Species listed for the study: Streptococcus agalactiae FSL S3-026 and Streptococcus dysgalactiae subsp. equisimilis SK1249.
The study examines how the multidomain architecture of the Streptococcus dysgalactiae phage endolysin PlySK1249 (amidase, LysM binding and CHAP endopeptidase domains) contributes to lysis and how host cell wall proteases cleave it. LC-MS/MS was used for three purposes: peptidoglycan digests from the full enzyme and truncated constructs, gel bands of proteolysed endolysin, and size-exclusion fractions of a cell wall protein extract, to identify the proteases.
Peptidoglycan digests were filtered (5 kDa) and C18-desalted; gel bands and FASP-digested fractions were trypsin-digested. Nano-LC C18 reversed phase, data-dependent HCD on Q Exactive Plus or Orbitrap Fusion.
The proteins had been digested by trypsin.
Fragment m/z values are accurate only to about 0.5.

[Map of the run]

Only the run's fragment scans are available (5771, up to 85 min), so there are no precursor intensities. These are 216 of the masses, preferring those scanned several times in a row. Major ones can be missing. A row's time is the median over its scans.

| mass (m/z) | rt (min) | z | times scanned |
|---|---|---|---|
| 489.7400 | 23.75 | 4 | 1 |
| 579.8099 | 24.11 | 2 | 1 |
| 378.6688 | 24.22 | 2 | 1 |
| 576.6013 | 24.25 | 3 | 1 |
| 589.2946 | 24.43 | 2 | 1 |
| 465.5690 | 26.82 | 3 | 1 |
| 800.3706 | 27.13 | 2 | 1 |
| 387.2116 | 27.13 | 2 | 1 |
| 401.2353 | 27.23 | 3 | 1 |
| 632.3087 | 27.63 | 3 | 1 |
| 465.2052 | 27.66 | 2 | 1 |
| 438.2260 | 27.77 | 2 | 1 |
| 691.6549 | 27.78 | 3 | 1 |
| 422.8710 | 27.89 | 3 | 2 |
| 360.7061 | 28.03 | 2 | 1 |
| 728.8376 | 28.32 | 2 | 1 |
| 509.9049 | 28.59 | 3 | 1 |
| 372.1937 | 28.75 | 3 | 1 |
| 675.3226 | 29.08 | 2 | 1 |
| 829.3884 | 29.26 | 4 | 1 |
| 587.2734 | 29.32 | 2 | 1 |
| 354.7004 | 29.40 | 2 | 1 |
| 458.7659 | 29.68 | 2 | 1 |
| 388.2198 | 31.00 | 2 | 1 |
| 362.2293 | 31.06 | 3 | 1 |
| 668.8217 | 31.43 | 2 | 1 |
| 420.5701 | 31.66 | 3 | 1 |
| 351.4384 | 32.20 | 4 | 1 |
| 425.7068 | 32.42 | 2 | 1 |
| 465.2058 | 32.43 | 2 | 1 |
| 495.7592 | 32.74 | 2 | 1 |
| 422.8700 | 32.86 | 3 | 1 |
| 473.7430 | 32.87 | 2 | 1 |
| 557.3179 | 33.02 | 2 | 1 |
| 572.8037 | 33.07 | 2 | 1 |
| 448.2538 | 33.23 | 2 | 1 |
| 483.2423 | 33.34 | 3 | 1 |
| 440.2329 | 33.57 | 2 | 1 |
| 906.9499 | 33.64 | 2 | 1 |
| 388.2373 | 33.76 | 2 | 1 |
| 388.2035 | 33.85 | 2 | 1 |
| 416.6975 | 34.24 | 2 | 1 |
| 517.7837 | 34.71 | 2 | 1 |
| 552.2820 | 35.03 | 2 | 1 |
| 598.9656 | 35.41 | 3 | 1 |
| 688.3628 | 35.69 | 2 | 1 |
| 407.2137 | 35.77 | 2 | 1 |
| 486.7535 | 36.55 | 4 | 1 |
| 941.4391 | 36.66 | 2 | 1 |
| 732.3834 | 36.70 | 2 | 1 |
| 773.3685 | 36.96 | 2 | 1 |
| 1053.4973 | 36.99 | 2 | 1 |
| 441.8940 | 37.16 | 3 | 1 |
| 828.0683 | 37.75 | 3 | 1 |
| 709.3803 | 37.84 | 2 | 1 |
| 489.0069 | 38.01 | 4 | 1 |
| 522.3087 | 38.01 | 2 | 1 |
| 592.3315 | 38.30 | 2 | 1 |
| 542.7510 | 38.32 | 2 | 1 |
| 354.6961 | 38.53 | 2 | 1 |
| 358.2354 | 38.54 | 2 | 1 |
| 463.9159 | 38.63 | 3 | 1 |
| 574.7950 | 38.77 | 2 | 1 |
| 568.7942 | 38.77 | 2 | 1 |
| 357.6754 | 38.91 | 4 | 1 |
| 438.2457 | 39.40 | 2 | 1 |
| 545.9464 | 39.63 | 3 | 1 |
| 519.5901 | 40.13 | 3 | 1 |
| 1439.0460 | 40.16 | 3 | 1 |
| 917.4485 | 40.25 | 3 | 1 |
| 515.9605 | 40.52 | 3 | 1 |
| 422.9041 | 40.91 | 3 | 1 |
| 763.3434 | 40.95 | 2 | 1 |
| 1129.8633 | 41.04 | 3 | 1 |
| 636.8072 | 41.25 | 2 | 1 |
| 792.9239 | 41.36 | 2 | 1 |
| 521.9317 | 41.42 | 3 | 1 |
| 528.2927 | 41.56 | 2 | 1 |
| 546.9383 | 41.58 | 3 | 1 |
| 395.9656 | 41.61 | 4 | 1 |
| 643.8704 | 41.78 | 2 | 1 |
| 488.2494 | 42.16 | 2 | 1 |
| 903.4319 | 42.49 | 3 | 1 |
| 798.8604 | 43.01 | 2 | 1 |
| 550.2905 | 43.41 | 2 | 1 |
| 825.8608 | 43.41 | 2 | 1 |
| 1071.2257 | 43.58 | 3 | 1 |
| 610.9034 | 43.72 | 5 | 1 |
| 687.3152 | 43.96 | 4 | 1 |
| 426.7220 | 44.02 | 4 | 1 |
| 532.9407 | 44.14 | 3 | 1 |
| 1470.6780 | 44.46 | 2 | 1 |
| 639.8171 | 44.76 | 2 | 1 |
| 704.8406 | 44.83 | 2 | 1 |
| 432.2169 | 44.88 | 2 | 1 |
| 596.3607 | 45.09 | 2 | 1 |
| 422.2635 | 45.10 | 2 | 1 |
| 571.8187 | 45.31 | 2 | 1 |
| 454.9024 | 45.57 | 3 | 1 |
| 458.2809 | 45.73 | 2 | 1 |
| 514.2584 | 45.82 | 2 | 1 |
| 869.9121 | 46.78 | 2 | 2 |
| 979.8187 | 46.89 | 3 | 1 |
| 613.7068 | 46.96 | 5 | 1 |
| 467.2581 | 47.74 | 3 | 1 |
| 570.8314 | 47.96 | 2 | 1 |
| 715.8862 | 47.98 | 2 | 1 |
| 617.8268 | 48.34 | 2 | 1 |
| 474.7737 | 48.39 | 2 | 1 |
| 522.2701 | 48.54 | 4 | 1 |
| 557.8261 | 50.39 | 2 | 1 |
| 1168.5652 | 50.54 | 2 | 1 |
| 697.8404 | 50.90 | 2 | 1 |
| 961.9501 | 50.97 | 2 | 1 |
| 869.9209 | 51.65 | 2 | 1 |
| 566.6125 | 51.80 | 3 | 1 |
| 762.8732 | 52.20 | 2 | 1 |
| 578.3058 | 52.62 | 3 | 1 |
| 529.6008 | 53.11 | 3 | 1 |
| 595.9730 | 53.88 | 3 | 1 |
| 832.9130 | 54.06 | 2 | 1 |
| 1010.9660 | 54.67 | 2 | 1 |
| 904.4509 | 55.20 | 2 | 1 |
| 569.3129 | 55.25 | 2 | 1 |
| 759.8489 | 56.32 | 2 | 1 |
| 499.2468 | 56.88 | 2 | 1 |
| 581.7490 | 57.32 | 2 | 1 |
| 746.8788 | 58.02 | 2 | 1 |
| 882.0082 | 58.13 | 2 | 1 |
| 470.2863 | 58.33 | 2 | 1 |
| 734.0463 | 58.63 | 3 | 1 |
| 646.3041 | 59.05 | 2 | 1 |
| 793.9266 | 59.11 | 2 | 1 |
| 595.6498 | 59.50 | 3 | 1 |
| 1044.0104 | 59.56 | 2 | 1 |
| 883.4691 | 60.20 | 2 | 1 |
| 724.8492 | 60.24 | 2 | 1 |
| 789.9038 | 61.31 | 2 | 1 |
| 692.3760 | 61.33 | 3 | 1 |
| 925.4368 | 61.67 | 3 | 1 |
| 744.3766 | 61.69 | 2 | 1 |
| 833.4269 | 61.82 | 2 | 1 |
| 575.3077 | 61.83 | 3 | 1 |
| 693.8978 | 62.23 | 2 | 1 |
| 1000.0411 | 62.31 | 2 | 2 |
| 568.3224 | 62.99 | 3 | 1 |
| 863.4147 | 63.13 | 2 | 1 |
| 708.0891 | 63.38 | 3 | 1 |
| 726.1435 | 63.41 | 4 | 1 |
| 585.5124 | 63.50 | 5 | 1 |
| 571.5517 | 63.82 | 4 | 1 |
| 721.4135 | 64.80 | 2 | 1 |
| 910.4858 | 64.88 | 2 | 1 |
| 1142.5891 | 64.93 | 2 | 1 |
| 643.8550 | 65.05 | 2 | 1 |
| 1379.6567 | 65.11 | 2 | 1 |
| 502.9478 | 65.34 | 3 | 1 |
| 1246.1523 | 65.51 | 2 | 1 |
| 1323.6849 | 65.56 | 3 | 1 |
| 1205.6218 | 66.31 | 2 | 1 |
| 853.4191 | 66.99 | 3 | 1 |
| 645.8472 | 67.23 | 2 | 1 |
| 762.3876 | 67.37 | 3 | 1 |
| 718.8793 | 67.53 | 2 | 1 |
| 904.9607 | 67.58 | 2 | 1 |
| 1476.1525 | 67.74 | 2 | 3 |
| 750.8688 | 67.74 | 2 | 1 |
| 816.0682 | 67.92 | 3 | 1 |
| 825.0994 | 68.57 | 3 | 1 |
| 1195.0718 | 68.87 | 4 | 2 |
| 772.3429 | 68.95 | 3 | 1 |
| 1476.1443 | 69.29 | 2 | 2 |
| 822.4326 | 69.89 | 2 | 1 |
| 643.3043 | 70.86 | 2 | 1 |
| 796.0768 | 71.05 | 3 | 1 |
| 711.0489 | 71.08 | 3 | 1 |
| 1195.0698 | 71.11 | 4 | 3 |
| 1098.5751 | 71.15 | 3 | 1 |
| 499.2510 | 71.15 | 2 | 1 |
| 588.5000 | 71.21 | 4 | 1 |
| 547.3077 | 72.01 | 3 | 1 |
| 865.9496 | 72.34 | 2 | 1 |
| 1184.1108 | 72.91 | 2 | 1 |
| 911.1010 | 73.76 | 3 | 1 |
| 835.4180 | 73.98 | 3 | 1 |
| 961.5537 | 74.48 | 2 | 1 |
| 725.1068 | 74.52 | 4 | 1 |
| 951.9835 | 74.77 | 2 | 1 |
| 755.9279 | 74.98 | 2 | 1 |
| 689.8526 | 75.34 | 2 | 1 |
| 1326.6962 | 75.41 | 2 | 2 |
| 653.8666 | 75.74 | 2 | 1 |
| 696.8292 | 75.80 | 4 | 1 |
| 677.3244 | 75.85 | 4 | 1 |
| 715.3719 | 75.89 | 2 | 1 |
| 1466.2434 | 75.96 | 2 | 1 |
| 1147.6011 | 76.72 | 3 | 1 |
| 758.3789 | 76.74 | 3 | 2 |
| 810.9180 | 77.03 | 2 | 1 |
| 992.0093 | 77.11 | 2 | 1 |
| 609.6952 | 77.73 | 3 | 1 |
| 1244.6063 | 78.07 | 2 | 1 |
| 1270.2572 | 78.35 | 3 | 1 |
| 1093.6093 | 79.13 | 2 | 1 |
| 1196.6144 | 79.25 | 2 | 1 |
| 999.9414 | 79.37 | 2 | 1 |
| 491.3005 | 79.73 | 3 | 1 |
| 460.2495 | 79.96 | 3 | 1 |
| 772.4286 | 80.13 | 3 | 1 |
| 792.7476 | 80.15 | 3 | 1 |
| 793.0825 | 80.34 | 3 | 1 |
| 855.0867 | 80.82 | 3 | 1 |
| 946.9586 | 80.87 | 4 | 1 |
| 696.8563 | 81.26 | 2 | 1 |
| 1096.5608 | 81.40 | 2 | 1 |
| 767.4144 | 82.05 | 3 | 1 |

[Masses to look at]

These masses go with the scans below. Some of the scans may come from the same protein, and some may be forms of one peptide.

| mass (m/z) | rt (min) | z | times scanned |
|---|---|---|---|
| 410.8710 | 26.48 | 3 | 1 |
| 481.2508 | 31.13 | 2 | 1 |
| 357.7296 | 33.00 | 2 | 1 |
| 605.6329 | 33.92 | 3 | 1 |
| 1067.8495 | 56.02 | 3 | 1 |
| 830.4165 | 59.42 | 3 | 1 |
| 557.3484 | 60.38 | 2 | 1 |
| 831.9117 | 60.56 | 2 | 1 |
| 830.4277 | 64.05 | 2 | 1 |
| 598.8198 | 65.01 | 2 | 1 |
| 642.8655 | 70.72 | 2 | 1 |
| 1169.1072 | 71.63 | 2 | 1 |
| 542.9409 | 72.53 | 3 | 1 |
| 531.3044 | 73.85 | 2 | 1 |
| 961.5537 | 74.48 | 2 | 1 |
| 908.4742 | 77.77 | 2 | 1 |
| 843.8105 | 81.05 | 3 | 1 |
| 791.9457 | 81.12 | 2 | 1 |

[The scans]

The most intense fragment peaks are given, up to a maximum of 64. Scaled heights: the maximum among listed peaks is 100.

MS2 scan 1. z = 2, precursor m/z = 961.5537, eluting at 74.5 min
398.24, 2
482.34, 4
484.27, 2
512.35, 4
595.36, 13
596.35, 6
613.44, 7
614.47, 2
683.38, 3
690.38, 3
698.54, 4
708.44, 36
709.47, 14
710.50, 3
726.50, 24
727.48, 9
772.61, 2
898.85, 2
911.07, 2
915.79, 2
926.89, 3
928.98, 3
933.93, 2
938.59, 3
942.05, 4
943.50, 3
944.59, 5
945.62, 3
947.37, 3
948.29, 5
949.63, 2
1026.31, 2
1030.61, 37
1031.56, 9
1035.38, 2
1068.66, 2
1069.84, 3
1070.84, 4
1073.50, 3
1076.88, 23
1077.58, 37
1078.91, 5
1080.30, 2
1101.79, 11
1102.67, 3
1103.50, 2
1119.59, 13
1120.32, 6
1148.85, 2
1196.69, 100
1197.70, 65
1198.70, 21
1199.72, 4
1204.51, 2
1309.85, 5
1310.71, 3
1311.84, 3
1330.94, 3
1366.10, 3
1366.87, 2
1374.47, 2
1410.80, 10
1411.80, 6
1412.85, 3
Ion assignments: b5 = 512.35, b6-H2O = 595.36, b6 = 613.44, b6+i = 614.47, a7 = 698.54, b7-H2O = 708.44, b7-H2O+i = 709.47, b7 = 726.50, b7+i = 727.48, b9 = 938.59, y10 = 1196.69, y10+i = 1197.70, y11 = 1309.85, y11+i = 1310.71, y12 = 1410.80, y12+i = 1411.80
Candidate sequences:
#1 LGDIITIPDQNVEIIIR: 0.90

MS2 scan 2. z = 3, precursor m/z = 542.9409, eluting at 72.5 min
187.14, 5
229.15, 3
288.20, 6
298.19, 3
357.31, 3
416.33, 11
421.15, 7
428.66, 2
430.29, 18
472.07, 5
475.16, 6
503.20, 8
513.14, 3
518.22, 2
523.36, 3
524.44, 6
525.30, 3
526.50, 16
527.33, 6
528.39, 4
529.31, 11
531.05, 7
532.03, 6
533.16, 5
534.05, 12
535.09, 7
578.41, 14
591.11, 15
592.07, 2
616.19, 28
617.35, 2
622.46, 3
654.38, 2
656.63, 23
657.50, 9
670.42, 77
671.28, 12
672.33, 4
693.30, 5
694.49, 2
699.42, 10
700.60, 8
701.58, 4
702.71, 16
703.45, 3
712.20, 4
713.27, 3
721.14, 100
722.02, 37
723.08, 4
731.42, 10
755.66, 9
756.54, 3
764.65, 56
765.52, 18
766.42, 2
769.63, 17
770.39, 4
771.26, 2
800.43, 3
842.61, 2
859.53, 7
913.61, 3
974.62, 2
Ion assignments: b2 = 187.14, a3 = 288.20, b3-H2O = 298.19, y3 = 475.16, b9²⁺ = 503.20, y8²⁺ = 534.05, y9²⁺ = 591.11, y4 = 622.46, y10²⁺ = 656.63, y5 = 693.30, y5+i = 694.49, y11²⁺ = 721.14, y12²⁺ = 764.65
Candidate sequences:
#1 VSEMLNFLAFYHR: 0.99

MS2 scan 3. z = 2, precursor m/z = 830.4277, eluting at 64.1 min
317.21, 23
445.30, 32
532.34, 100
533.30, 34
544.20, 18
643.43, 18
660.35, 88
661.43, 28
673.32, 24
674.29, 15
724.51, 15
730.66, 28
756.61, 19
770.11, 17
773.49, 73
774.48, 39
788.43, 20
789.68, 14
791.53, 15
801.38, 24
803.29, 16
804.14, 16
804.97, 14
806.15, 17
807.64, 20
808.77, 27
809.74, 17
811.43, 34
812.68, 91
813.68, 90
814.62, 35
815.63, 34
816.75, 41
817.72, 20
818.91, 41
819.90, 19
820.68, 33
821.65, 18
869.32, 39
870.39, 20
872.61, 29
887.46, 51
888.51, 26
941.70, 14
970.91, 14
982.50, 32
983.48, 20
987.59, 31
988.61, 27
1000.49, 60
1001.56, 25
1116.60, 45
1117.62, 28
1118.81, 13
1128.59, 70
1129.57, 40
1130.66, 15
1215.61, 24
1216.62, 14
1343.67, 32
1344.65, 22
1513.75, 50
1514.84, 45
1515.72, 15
Ion assignments: y3 = 317.21, y4 = 445.30, y5 = 532.34, y5+i = 533.30, b5 = 544.20, y6-NH3 = 643.43, y6 = 660.35, y6+i = 661.43, b6 = 673.32, y13²⁺ = 730.66, y7 = 773.49, y7+i = 774.48, b7 = 788.43, y8 = 872.61, b8 = 887.46, b8+i = 888.51, b9-H2O = 982.50, b9-H2O+i = 983.48, y9 = 987.59, b9 = 1000.49, b9+i = 1001.56, y10 = 1116.60, y10+i = 1117.62, b10 = 1128.59, b10+i = 1129.57, b11 or y11 = 1215.61, b12 = 1343.67, b12+i = 1344.65, b14 = 1513.75, b14+i = 1514.84
Candidate sequences:
#1 SIEDVEDVLQSQGIK: 0.99

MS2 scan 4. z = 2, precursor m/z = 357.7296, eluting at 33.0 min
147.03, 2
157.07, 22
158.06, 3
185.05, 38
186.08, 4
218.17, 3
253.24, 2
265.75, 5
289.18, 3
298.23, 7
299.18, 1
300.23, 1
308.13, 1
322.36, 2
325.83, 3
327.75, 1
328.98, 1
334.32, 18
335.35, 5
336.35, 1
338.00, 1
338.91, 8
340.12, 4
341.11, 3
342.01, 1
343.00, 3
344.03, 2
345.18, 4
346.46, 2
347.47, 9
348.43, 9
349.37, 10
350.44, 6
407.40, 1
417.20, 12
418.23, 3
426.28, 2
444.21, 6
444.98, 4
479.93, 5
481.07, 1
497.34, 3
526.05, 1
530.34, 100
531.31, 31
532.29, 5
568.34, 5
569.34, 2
Ion assignments: y1 = 147.03, a2 = 157.07, b2 = 185.05, y2 = 218.17, y3 = 289.18, b3 = 298.23, y4 = 417.20, y4+i = 418.23, b5 = 497.34, y5 = 530.34, y5+i = 531.31, b6 = 568.34, b6+i = 569.34
Candidate sequences:
#1 ALIQAAK: 0.99

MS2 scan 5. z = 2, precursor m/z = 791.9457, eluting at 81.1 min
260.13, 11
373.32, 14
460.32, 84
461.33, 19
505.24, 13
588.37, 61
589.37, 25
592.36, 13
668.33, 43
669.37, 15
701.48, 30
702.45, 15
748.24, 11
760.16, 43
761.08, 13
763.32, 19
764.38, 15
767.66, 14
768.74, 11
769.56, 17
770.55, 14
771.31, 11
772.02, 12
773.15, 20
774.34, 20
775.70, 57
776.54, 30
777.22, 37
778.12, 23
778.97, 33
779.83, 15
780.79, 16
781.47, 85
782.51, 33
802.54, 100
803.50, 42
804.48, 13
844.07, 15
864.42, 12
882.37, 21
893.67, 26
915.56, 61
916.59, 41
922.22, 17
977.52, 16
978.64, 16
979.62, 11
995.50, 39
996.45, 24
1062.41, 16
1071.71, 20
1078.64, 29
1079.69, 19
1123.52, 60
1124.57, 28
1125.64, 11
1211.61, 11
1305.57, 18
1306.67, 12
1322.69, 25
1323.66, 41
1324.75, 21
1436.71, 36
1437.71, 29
Ion assignments: y2 = 260.13, y3 = 373.32, y4 = 460.32, y4+i = 461.33, b4 = 505.24, y5 = 588.37, y5+i = 589.37, b5 = 668.33, b5+i = 669.37, y6 = 701.48, y6+i = 702.45, b6-H2O = 763.32, b6 = 781.47, b6+i = 782.51, y7 = 802.54, y7+i = 803.50, b7-H2O = 864.42, b7 = 882.37, y8 = 915.56, y8+i = 916.59, b8-H2O = 977.52, b8 = 995.50, b8+i = 996.45, y9 = 1078.64, y9+i = 1079.69, b9 = 1123.52, b9+i = 1124.57, y11 = 1322.69, b11 = 1323.66, b11+i = 1324.75, b12 = 1436.71, b12+i = 1437.71
Candidate sequences:
#1 LFDEYITLQSLLK: 0.99

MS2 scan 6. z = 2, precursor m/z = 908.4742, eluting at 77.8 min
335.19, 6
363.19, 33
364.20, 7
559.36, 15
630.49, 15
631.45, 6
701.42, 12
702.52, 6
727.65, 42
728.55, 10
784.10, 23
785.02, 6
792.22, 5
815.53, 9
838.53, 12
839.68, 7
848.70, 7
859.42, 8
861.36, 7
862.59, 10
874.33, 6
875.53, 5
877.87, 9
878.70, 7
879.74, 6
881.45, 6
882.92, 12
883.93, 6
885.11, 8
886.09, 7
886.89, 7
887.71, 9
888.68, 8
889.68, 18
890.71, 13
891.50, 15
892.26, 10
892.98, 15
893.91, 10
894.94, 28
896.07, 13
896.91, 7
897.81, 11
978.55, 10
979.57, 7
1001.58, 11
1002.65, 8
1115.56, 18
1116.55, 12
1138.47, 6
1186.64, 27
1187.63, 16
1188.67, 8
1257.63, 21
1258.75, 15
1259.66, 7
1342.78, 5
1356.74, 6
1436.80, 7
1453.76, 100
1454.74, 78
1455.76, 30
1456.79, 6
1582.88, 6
Ion assignments: none made
Candidate sequences: no peptide assigned

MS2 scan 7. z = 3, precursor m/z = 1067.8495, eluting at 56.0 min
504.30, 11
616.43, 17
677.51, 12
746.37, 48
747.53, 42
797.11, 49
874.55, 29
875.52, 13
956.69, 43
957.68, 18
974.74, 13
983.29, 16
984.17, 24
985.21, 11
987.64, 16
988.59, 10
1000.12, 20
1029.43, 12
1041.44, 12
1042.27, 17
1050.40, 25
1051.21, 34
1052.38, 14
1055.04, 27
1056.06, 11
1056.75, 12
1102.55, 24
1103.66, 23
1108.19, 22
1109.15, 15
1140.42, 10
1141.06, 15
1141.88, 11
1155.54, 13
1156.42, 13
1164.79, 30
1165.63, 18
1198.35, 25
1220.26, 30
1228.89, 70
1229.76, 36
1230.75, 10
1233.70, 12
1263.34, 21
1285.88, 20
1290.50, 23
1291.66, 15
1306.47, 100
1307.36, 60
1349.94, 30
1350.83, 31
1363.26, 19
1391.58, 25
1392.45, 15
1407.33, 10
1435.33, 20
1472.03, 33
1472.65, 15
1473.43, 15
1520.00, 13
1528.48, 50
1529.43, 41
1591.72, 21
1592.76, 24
Ion assignments: y4 = 504.30, b13²⁺ = 677.51, y6 = 746.37, y7 = 874.55, y7+i = 875.52, b19²⁺ = 956.69, y18²⁺ = 974.74, y8 = 987.64, y8+i = 988.59, b21²⁺ = 1050.40, y9 = 1102.55, b22²⁺ or y21-H2O²⁺ = 1108.19, b11 = 1155.54, b23²⁺ = 1164.79, b24²⁺ = 1228.89, y10 = 1233.70, b25²⁺ = 1285.88, y11 = 1290.50, y11+i = 1291.66, b26²⁺ = 1349.94, b27²⁺ = 1407.33, b28²⁺ = 1472.03, b29²⁺ = 1528.48, y14 = 1591.72
Candidate sequences:
#1 AINYAHNQGSVVVASVGDEGMDLQNQDELK: 0.99

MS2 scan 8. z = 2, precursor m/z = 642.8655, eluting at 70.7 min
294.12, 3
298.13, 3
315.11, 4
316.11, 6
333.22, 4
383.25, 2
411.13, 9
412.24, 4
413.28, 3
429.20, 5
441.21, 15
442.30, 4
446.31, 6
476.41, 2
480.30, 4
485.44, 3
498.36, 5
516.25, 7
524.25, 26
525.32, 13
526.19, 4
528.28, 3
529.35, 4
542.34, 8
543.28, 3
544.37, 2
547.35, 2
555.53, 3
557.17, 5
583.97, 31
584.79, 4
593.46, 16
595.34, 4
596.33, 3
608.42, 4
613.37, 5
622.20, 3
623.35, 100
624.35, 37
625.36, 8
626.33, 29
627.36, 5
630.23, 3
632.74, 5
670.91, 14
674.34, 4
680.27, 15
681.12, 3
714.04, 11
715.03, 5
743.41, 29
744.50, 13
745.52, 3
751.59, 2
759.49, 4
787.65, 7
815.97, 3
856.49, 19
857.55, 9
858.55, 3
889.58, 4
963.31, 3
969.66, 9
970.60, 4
Ion assignments: b2-H2O = 298.13, y3-H2O = 315.11, y3 = 333.22, b3-H2O = 411.13, b3-H2O+i = 412.24, y4 = 446.31, b4-H2O = 524.25, y5-H2O = 529.35, b4 = 542.34, b4+i = 543.28, y5 = 547.35, a5 = 613.37, b5-H2O = 623.35, b5-H2O+i = 624.35, y6-H2O = 626.33, y7 = 743.41, y7+i = 744.50, y8 = 856.49, y8+i = 857.55, y9 = 969.66, y9+i = 970.60
Candidate sequences:
#1 EWILVPTLEGK: 0.99

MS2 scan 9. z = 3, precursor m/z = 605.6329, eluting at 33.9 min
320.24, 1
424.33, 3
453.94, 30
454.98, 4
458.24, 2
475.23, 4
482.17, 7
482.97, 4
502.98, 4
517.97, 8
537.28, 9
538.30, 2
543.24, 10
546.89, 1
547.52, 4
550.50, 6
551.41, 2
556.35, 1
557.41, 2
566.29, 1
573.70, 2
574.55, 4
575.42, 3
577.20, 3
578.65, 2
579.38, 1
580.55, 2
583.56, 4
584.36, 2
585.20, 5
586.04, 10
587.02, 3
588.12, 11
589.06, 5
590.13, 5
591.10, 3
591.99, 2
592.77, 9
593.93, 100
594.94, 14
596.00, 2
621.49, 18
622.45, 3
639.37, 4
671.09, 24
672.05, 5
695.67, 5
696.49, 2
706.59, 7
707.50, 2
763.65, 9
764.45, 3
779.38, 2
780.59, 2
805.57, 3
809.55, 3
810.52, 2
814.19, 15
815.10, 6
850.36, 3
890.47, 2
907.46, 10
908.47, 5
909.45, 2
Ion assignments: none made
Candidate sequences: no reliable match

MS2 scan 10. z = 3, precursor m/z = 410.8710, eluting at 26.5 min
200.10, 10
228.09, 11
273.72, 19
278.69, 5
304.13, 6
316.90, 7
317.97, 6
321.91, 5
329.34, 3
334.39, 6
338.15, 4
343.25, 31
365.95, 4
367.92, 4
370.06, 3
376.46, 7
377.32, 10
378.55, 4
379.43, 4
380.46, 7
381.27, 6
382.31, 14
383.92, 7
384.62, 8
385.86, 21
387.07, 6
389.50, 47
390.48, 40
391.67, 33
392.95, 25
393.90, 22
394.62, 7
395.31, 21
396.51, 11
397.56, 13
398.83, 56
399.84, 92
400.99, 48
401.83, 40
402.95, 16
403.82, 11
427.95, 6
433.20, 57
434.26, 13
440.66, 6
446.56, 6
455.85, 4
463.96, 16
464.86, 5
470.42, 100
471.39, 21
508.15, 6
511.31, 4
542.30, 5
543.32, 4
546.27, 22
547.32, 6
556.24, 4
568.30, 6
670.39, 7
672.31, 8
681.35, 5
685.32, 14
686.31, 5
Ion assignments: y4²⁺ = 273.72, y2 = 304.13, b6²⁺ = 343.25, b7²⁺ = 399.84, y3 = 433.20, y3+i = 434.26, y4 = 546.27, y4+i = 547.32, b5 = 556.24, b6 = 685.32, b6+i = 686.31
Candidate sequences:
#1 KPSDQEIEER: 0.98

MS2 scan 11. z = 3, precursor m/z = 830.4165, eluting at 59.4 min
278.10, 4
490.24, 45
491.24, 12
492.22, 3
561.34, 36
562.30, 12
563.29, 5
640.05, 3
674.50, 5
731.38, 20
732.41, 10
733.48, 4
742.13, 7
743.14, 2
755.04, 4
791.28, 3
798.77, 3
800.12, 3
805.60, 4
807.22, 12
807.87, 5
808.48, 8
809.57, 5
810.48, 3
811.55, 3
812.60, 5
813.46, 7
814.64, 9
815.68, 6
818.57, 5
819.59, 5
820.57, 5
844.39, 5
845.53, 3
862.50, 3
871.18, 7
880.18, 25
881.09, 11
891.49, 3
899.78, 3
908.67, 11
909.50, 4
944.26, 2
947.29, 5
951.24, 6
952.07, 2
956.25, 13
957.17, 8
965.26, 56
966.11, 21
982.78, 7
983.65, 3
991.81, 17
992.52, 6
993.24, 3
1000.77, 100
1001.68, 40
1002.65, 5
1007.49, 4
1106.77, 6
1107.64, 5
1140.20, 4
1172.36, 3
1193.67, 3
Ion assignments: y2 = 278.10, y4 = 490.24, y4+i = 491.24, y5 = 561.34, y5+i = 562.30, y6 = 674.50, y7 = 731.38, y7+i = 732.41, b17-H2O²⁺ = 814.64, y8 = 844.39, y8+i = 845.53, b18²⁺ = 880.18, b19²⁺ = 908.67, b20-H2O²⁺ = 956.25, b20²⁺ = 965.26, b21-H2O²⁺ = 991.81, b21²⁺ = 1000.77, y9 = 1007.49, b23²⁺ = 1106.77, y11 = 1193.67
Candidate sequences:
#1 IGHGSSVVGQISSSGEYLGIAPDMK: 0.90

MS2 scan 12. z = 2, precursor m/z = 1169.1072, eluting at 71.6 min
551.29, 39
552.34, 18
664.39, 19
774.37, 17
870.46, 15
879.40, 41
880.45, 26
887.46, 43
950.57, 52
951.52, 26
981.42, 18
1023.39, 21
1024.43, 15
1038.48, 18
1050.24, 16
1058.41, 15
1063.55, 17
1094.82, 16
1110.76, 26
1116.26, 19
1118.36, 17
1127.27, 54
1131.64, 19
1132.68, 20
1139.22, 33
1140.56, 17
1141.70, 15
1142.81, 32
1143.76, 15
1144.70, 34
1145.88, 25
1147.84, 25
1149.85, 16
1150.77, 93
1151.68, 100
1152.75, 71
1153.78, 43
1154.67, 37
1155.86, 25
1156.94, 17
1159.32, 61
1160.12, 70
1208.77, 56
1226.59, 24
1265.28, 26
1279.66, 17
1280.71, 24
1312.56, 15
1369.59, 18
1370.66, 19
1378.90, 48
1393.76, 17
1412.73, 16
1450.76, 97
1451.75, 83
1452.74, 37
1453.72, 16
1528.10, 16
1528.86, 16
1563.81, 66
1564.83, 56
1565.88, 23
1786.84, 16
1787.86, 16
Ion assignments: y5 = 551.29, y5+i = 552.34, y6 = 664.39, b8 = 774.37, b9-NH3 = 870.46, y8 = 879.40, y8+i = 880.45, b9 = 887.46, y9 = 950.57, y9+i = 951.52, b11 = 1058.41, y10 = 1063.55, y22-H2O²⁺ or a12 = 1131.64, y22²⁺ = 1140.56, parent-H2O²⁺ = 1160.12, y12 = 1279.66, b14-H2O = 1369.59, b14-NH3 = 1370.66, y13 = 1393.76, y14 = 1450.76, y14+i = 1451.75, y15 = 1563.81, y15+i = 1564.83, b18 = 1786.84, b18+i = 1787.86
Candidate sequences:
#1 GDLSTSNVIGNTDIASQISLGFK: 0.99

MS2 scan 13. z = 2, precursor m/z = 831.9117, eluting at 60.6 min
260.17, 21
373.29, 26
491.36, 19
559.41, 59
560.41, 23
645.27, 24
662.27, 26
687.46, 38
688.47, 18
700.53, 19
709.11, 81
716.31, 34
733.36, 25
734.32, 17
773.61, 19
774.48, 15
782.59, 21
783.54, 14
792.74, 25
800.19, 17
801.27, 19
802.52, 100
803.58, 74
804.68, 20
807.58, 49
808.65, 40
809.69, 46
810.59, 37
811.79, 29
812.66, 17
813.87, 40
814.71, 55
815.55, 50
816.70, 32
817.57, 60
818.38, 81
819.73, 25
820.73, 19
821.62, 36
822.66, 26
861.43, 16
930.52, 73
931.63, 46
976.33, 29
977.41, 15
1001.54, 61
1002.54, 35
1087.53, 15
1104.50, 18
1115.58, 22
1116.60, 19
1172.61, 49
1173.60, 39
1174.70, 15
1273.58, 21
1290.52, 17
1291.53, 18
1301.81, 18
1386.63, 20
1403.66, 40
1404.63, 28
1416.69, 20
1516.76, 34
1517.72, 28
Ion assignments: y2 = 260.17, y3 = 373.29, b4 = 491.36, y4 = 559.41, y4+i = 560.41, b6-NH3 = 645.27, b6 = 662.27, y5 = 687.46, y5+i = 688.47, y12²⁺ = 709.11, b7-NH3 = 716.31, b7 = 733.36, y13²⁺ = 782.59, y6 = 802.52, b8 = 861.43, y7 = 930.52, y7+i = 931.63, b9 = 976.33, b9+i = 977.41, y8 = 1001.54, y8+i = 1002.54, b10-NH3 = 1087.53, b10 = 1104.50, y9 = 1115.58, y9+i = 1116.60, y10 = 1172.61, y10+i = 1173.60, b11-NH3 = 1273.58, b11 = 1290.52, b11+i = 1291.53, y11 = 1301.81, b12-NH3 = 1386.63, b12 = 1403.66, b12+i = 1404.63, y12 = 1416.69, b13 = 1516.76, b13+i = 1517.72
Candidate sequences:
#1 VFDEGNAQDQWILK: 0.99

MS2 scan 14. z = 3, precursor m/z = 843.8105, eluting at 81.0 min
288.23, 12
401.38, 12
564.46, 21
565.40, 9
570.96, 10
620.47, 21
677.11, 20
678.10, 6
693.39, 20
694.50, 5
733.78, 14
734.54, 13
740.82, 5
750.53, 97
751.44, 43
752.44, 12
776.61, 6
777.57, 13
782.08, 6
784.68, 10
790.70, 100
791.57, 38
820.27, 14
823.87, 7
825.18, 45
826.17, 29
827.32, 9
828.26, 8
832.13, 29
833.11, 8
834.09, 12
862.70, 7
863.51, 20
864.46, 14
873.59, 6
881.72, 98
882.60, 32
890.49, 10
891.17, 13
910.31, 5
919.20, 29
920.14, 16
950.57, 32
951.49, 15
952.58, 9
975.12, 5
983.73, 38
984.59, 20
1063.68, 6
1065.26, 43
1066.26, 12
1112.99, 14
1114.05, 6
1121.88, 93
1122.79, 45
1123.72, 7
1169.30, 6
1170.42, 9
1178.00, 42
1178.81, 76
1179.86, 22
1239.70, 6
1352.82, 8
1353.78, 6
Ion assignments: y2 = 288.23, y3 = 401.38, y4 = 564.46, y4+i = 565.40, b11²⁺ = 570.96, b12²⁺ = 620.47, b13²⁺ = 677.11, y5 = 693.39, y5+i = 694.50, b14²⁺ = 733.78, y6 = 750.53, y6+i = 751.44, b15²⁺ = 790.70, y22³⁺ = 820.27, b16-H2O²⁺ = 825.18, b16²⁺ = 834.09, y7 = 863.51, y7+i = 864.46, b17-H2O²⁺ = 881.72, b17²⁺ = 890.49, b18-H2O²⁺ = 910.31, b18²⁺ = 919.20, y8 = 950.57, y8+i = 951.49, b19²⁺ = 983.73, y9 = 1063.68, b20²⁺ = 1065.26, b21²⁺ = 1121.88, b22-H2O²⁺ = 1169.30, y10 or b22²⁺ = 1178.00, b12 = 1239.70, b13 = 1352.82, b13+i = 1353.78
Candidate sequences:
#1 ALIQAAKDDVDVINLSLGEYLLR: 0.90

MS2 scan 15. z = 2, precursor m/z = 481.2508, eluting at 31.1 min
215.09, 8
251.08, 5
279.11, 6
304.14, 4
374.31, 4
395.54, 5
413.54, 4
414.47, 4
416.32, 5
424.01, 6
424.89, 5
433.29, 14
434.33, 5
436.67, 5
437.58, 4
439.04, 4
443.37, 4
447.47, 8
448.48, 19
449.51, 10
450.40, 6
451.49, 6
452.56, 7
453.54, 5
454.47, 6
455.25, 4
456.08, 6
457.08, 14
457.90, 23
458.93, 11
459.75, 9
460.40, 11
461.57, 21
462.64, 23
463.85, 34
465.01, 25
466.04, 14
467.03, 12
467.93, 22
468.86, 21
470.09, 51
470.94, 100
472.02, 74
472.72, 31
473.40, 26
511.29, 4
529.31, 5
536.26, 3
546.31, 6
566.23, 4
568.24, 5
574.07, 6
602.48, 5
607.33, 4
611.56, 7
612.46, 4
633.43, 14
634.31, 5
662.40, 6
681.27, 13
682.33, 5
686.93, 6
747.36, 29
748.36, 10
Ion assignments: b2 = 215.09, y2 = 304.14, y3 = 433.29, y3+i = 434.33, parent-H2O²⁺ = 472.72, b5-H2O = 511.29, y4 = 546.31, y5 = 633.43, y5+i = 634.31, y6 = 747.36, y6+i = 748.36
Candidate sequences:
#1 LTNSIEER: 0.90

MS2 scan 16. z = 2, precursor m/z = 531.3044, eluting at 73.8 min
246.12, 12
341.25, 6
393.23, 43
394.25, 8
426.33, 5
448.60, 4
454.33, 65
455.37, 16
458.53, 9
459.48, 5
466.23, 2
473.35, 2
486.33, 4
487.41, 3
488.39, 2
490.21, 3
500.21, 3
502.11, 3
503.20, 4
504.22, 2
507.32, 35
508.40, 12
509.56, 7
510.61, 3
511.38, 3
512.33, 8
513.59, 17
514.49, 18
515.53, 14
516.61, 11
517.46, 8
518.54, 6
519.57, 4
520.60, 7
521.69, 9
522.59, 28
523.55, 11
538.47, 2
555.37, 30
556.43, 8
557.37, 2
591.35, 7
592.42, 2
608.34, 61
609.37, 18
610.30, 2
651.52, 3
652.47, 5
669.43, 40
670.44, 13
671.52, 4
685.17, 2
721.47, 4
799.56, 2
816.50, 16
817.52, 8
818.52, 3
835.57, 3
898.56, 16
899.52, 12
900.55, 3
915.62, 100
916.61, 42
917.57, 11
Ion assignments: y2 = 246.12, b3 = 341.25, y3 = 393.23, y3+i = 394.25, a4 = 426.33, b4 = 454.33, b4+i = 455.37, y4-NH3 = 490.21, y4 = 507.32, y4+i = 508.40, parent-H2O²⁺ = 522.59, b5 = 555.37, b5+i = 556.43, y5-NH3 = 591.35, y5-NH3+i = 592.42, y5 = 608.34, y5+i = 609.37, b6-NH3 = 652.47, b6 = 669.43, b6+i = 670.44, y6 = 721.47, b7-NH3 = 799.56, b7 = 816.50, b7+i = 817.52, y7 = 835.57, b8-NH3 = 898.56, b8 = 915.62, b8+i = 916.61
Candidate sequences:
#1 LLNITNFVQ: 0.99

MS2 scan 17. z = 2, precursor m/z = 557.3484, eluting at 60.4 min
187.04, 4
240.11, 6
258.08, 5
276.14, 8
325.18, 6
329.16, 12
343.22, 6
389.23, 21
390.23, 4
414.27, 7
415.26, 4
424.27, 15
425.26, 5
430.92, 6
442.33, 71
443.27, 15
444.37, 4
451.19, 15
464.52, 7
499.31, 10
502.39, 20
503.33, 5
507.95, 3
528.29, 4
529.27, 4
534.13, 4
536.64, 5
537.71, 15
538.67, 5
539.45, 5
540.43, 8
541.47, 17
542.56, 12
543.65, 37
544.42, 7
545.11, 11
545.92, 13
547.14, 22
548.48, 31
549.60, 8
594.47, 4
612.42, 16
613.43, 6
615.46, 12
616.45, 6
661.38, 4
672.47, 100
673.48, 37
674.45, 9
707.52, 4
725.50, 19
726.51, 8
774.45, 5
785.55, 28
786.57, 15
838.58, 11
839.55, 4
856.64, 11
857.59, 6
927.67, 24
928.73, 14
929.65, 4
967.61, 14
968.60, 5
Ion assignments: b2 = 187.04, b3-H2O = 240.11, y2 = 276.14, b4 = 329.16, y3 = 389.23, y3+i = 390.23, a5 = 414.27, b5-H2O = 424.27, b5-H2O+i = 425.26, b5 = 442.33, b5+i = 443.27, y9²⁺ = 464.52, b6 = 499.31, y4 = 502.39, y4+i = 503.33, y10²⁺ = 507.95, parent-H2O²⁺ = 548.48, b7-H2O = 594.47, b7 = 612.42, b7+i = 613.43, y5 = 615.46, y5+i = 616.45, y6 = 672.47, y6+i = 673.48, b8-H2O = 707.52, b8 = 725.50, b8+i = 726.51, y7 = 785.55, y7+i = 786.57, b9 = 838.58, y8 = 856.64, y8+i = 857.59, y9 = 927.67, y9+i = 928.73, b10 = 967.61, b10+i = 968.60
Candidate sequences:
#1 VSAALGLIIEK: 0.99

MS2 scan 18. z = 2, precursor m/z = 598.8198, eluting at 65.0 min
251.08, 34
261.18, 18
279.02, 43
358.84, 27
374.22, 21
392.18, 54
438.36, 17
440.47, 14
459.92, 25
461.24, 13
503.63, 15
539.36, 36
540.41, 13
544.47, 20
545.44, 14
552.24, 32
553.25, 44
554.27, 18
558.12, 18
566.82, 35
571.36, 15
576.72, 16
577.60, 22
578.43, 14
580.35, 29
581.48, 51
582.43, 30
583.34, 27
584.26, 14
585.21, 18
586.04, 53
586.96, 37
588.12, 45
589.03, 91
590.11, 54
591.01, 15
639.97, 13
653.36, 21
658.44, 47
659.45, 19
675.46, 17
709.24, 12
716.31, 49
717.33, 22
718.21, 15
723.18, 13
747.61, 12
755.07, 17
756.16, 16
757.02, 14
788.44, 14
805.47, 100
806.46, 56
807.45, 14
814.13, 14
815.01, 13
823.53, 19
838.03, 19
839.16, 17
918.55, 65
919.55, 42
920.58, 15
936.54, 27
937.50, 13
Ion assignments: a2 = 251.08, y2 = 261.18, b2 = 279.02, y3 or b3-H2O = 374.22, b3 = 392.18, y8²⁺ = 459.92, b4 = 539.36, b4+i = 540.41, y5 = 544.47, b5 = 653.36, y6 = 658.44, y6+i = 659.45, y7-NH3 = 788.44, y7 = 805.47, y7+i = 806.46, b7 = 823.53, y8 = 918.55, y8+i = 919.55, b8 = 936.54, b8+i = 937.50
Candidate sequences:
#1 DYLFNGLINK: 0.99

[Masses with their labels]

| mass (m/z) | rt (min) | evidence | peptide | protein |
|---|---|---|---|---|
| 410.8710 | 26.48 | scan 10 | KPSDQEIEER | yaaA |
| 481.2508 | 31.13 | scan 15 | LTNSIEER | exo-alpha-sialidase (A0AB74H2K7) |
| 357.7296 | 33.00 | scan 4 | ALIQAAK | nsuP |
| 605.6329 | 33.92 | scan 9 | unassigned | - |
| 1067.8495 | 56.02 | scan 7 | AINYAHNQGSVVVASVGDEGMDLQNQDELK | nsuP |
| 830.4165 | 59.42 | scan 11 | IGHGSSVVGQISSSGEYLGIAPDMK | nsuP |
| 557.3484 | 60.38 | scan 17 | VSAALGLIIEK | nsuP |
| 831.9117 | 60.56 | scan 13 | VFDEGNAQDQWILK | nsuP |
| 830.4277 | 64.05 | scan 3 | SIEDVEDVLQSQGIK | nsuP |
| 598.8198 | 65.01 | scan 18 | DYLFNGLINK | QueT transporter family protein (A0A076Z4N9) |
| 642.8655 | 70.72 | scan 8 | EWILVPTLEGK | nsuP |
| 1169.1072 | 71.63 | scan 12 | GDLSTSNVIGNTDIASQISLGFK | exo-alpha-sialidase (A0AB74H2K7) |
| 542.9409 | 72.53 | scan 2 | VSEMLNFLAFYHR | QueT transporter family protein (A0A076Z4N9) |
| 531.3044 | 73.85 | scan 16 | LLNITNFVQ | nsuP |
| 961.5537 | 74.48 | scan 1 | LGDIITIPDQNVEIIIR | yaaA |
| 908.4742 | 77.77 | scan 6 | unassigned | - |
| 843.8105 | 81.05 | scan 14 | ALIQAAKDDVDVINLSLGEYLLR | nsuP |
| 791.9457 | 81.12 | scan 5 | LFDEYITLQSLLK | yaaA |

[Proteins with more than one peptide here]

- Scans 1, 5 and 10: 3 peptides of S4 domain-containing protein YaaA (yaaA, A0A0E1EK73). These scans cover residues 5-17 and 53-79 of its 117 residues.
- Scans 2 and 18: 2 peptides of QueT transporter family protein (AX245_04740, A0A076Z4N9). These scans cover residues 40-52 and 99-108 of its 169 residues.
- Scans 3, 4, 7, 8, 11, 13, 14, 16 and 17: 9 peptides of Leader peptide-processing serine protease (nsuP, A0AB74H4F1). These scans cover residues 47-61, 191-215, 221-257, 275-304, 384-394, 408-418 and 449-457 of its 457 residues.
- Scans 12 and 15: 2 peptides of exo-alpha-sialidase (nanA_2, A0AB74H2K7). These scans cover residues 71-78 and 202-224 of its 816 residues.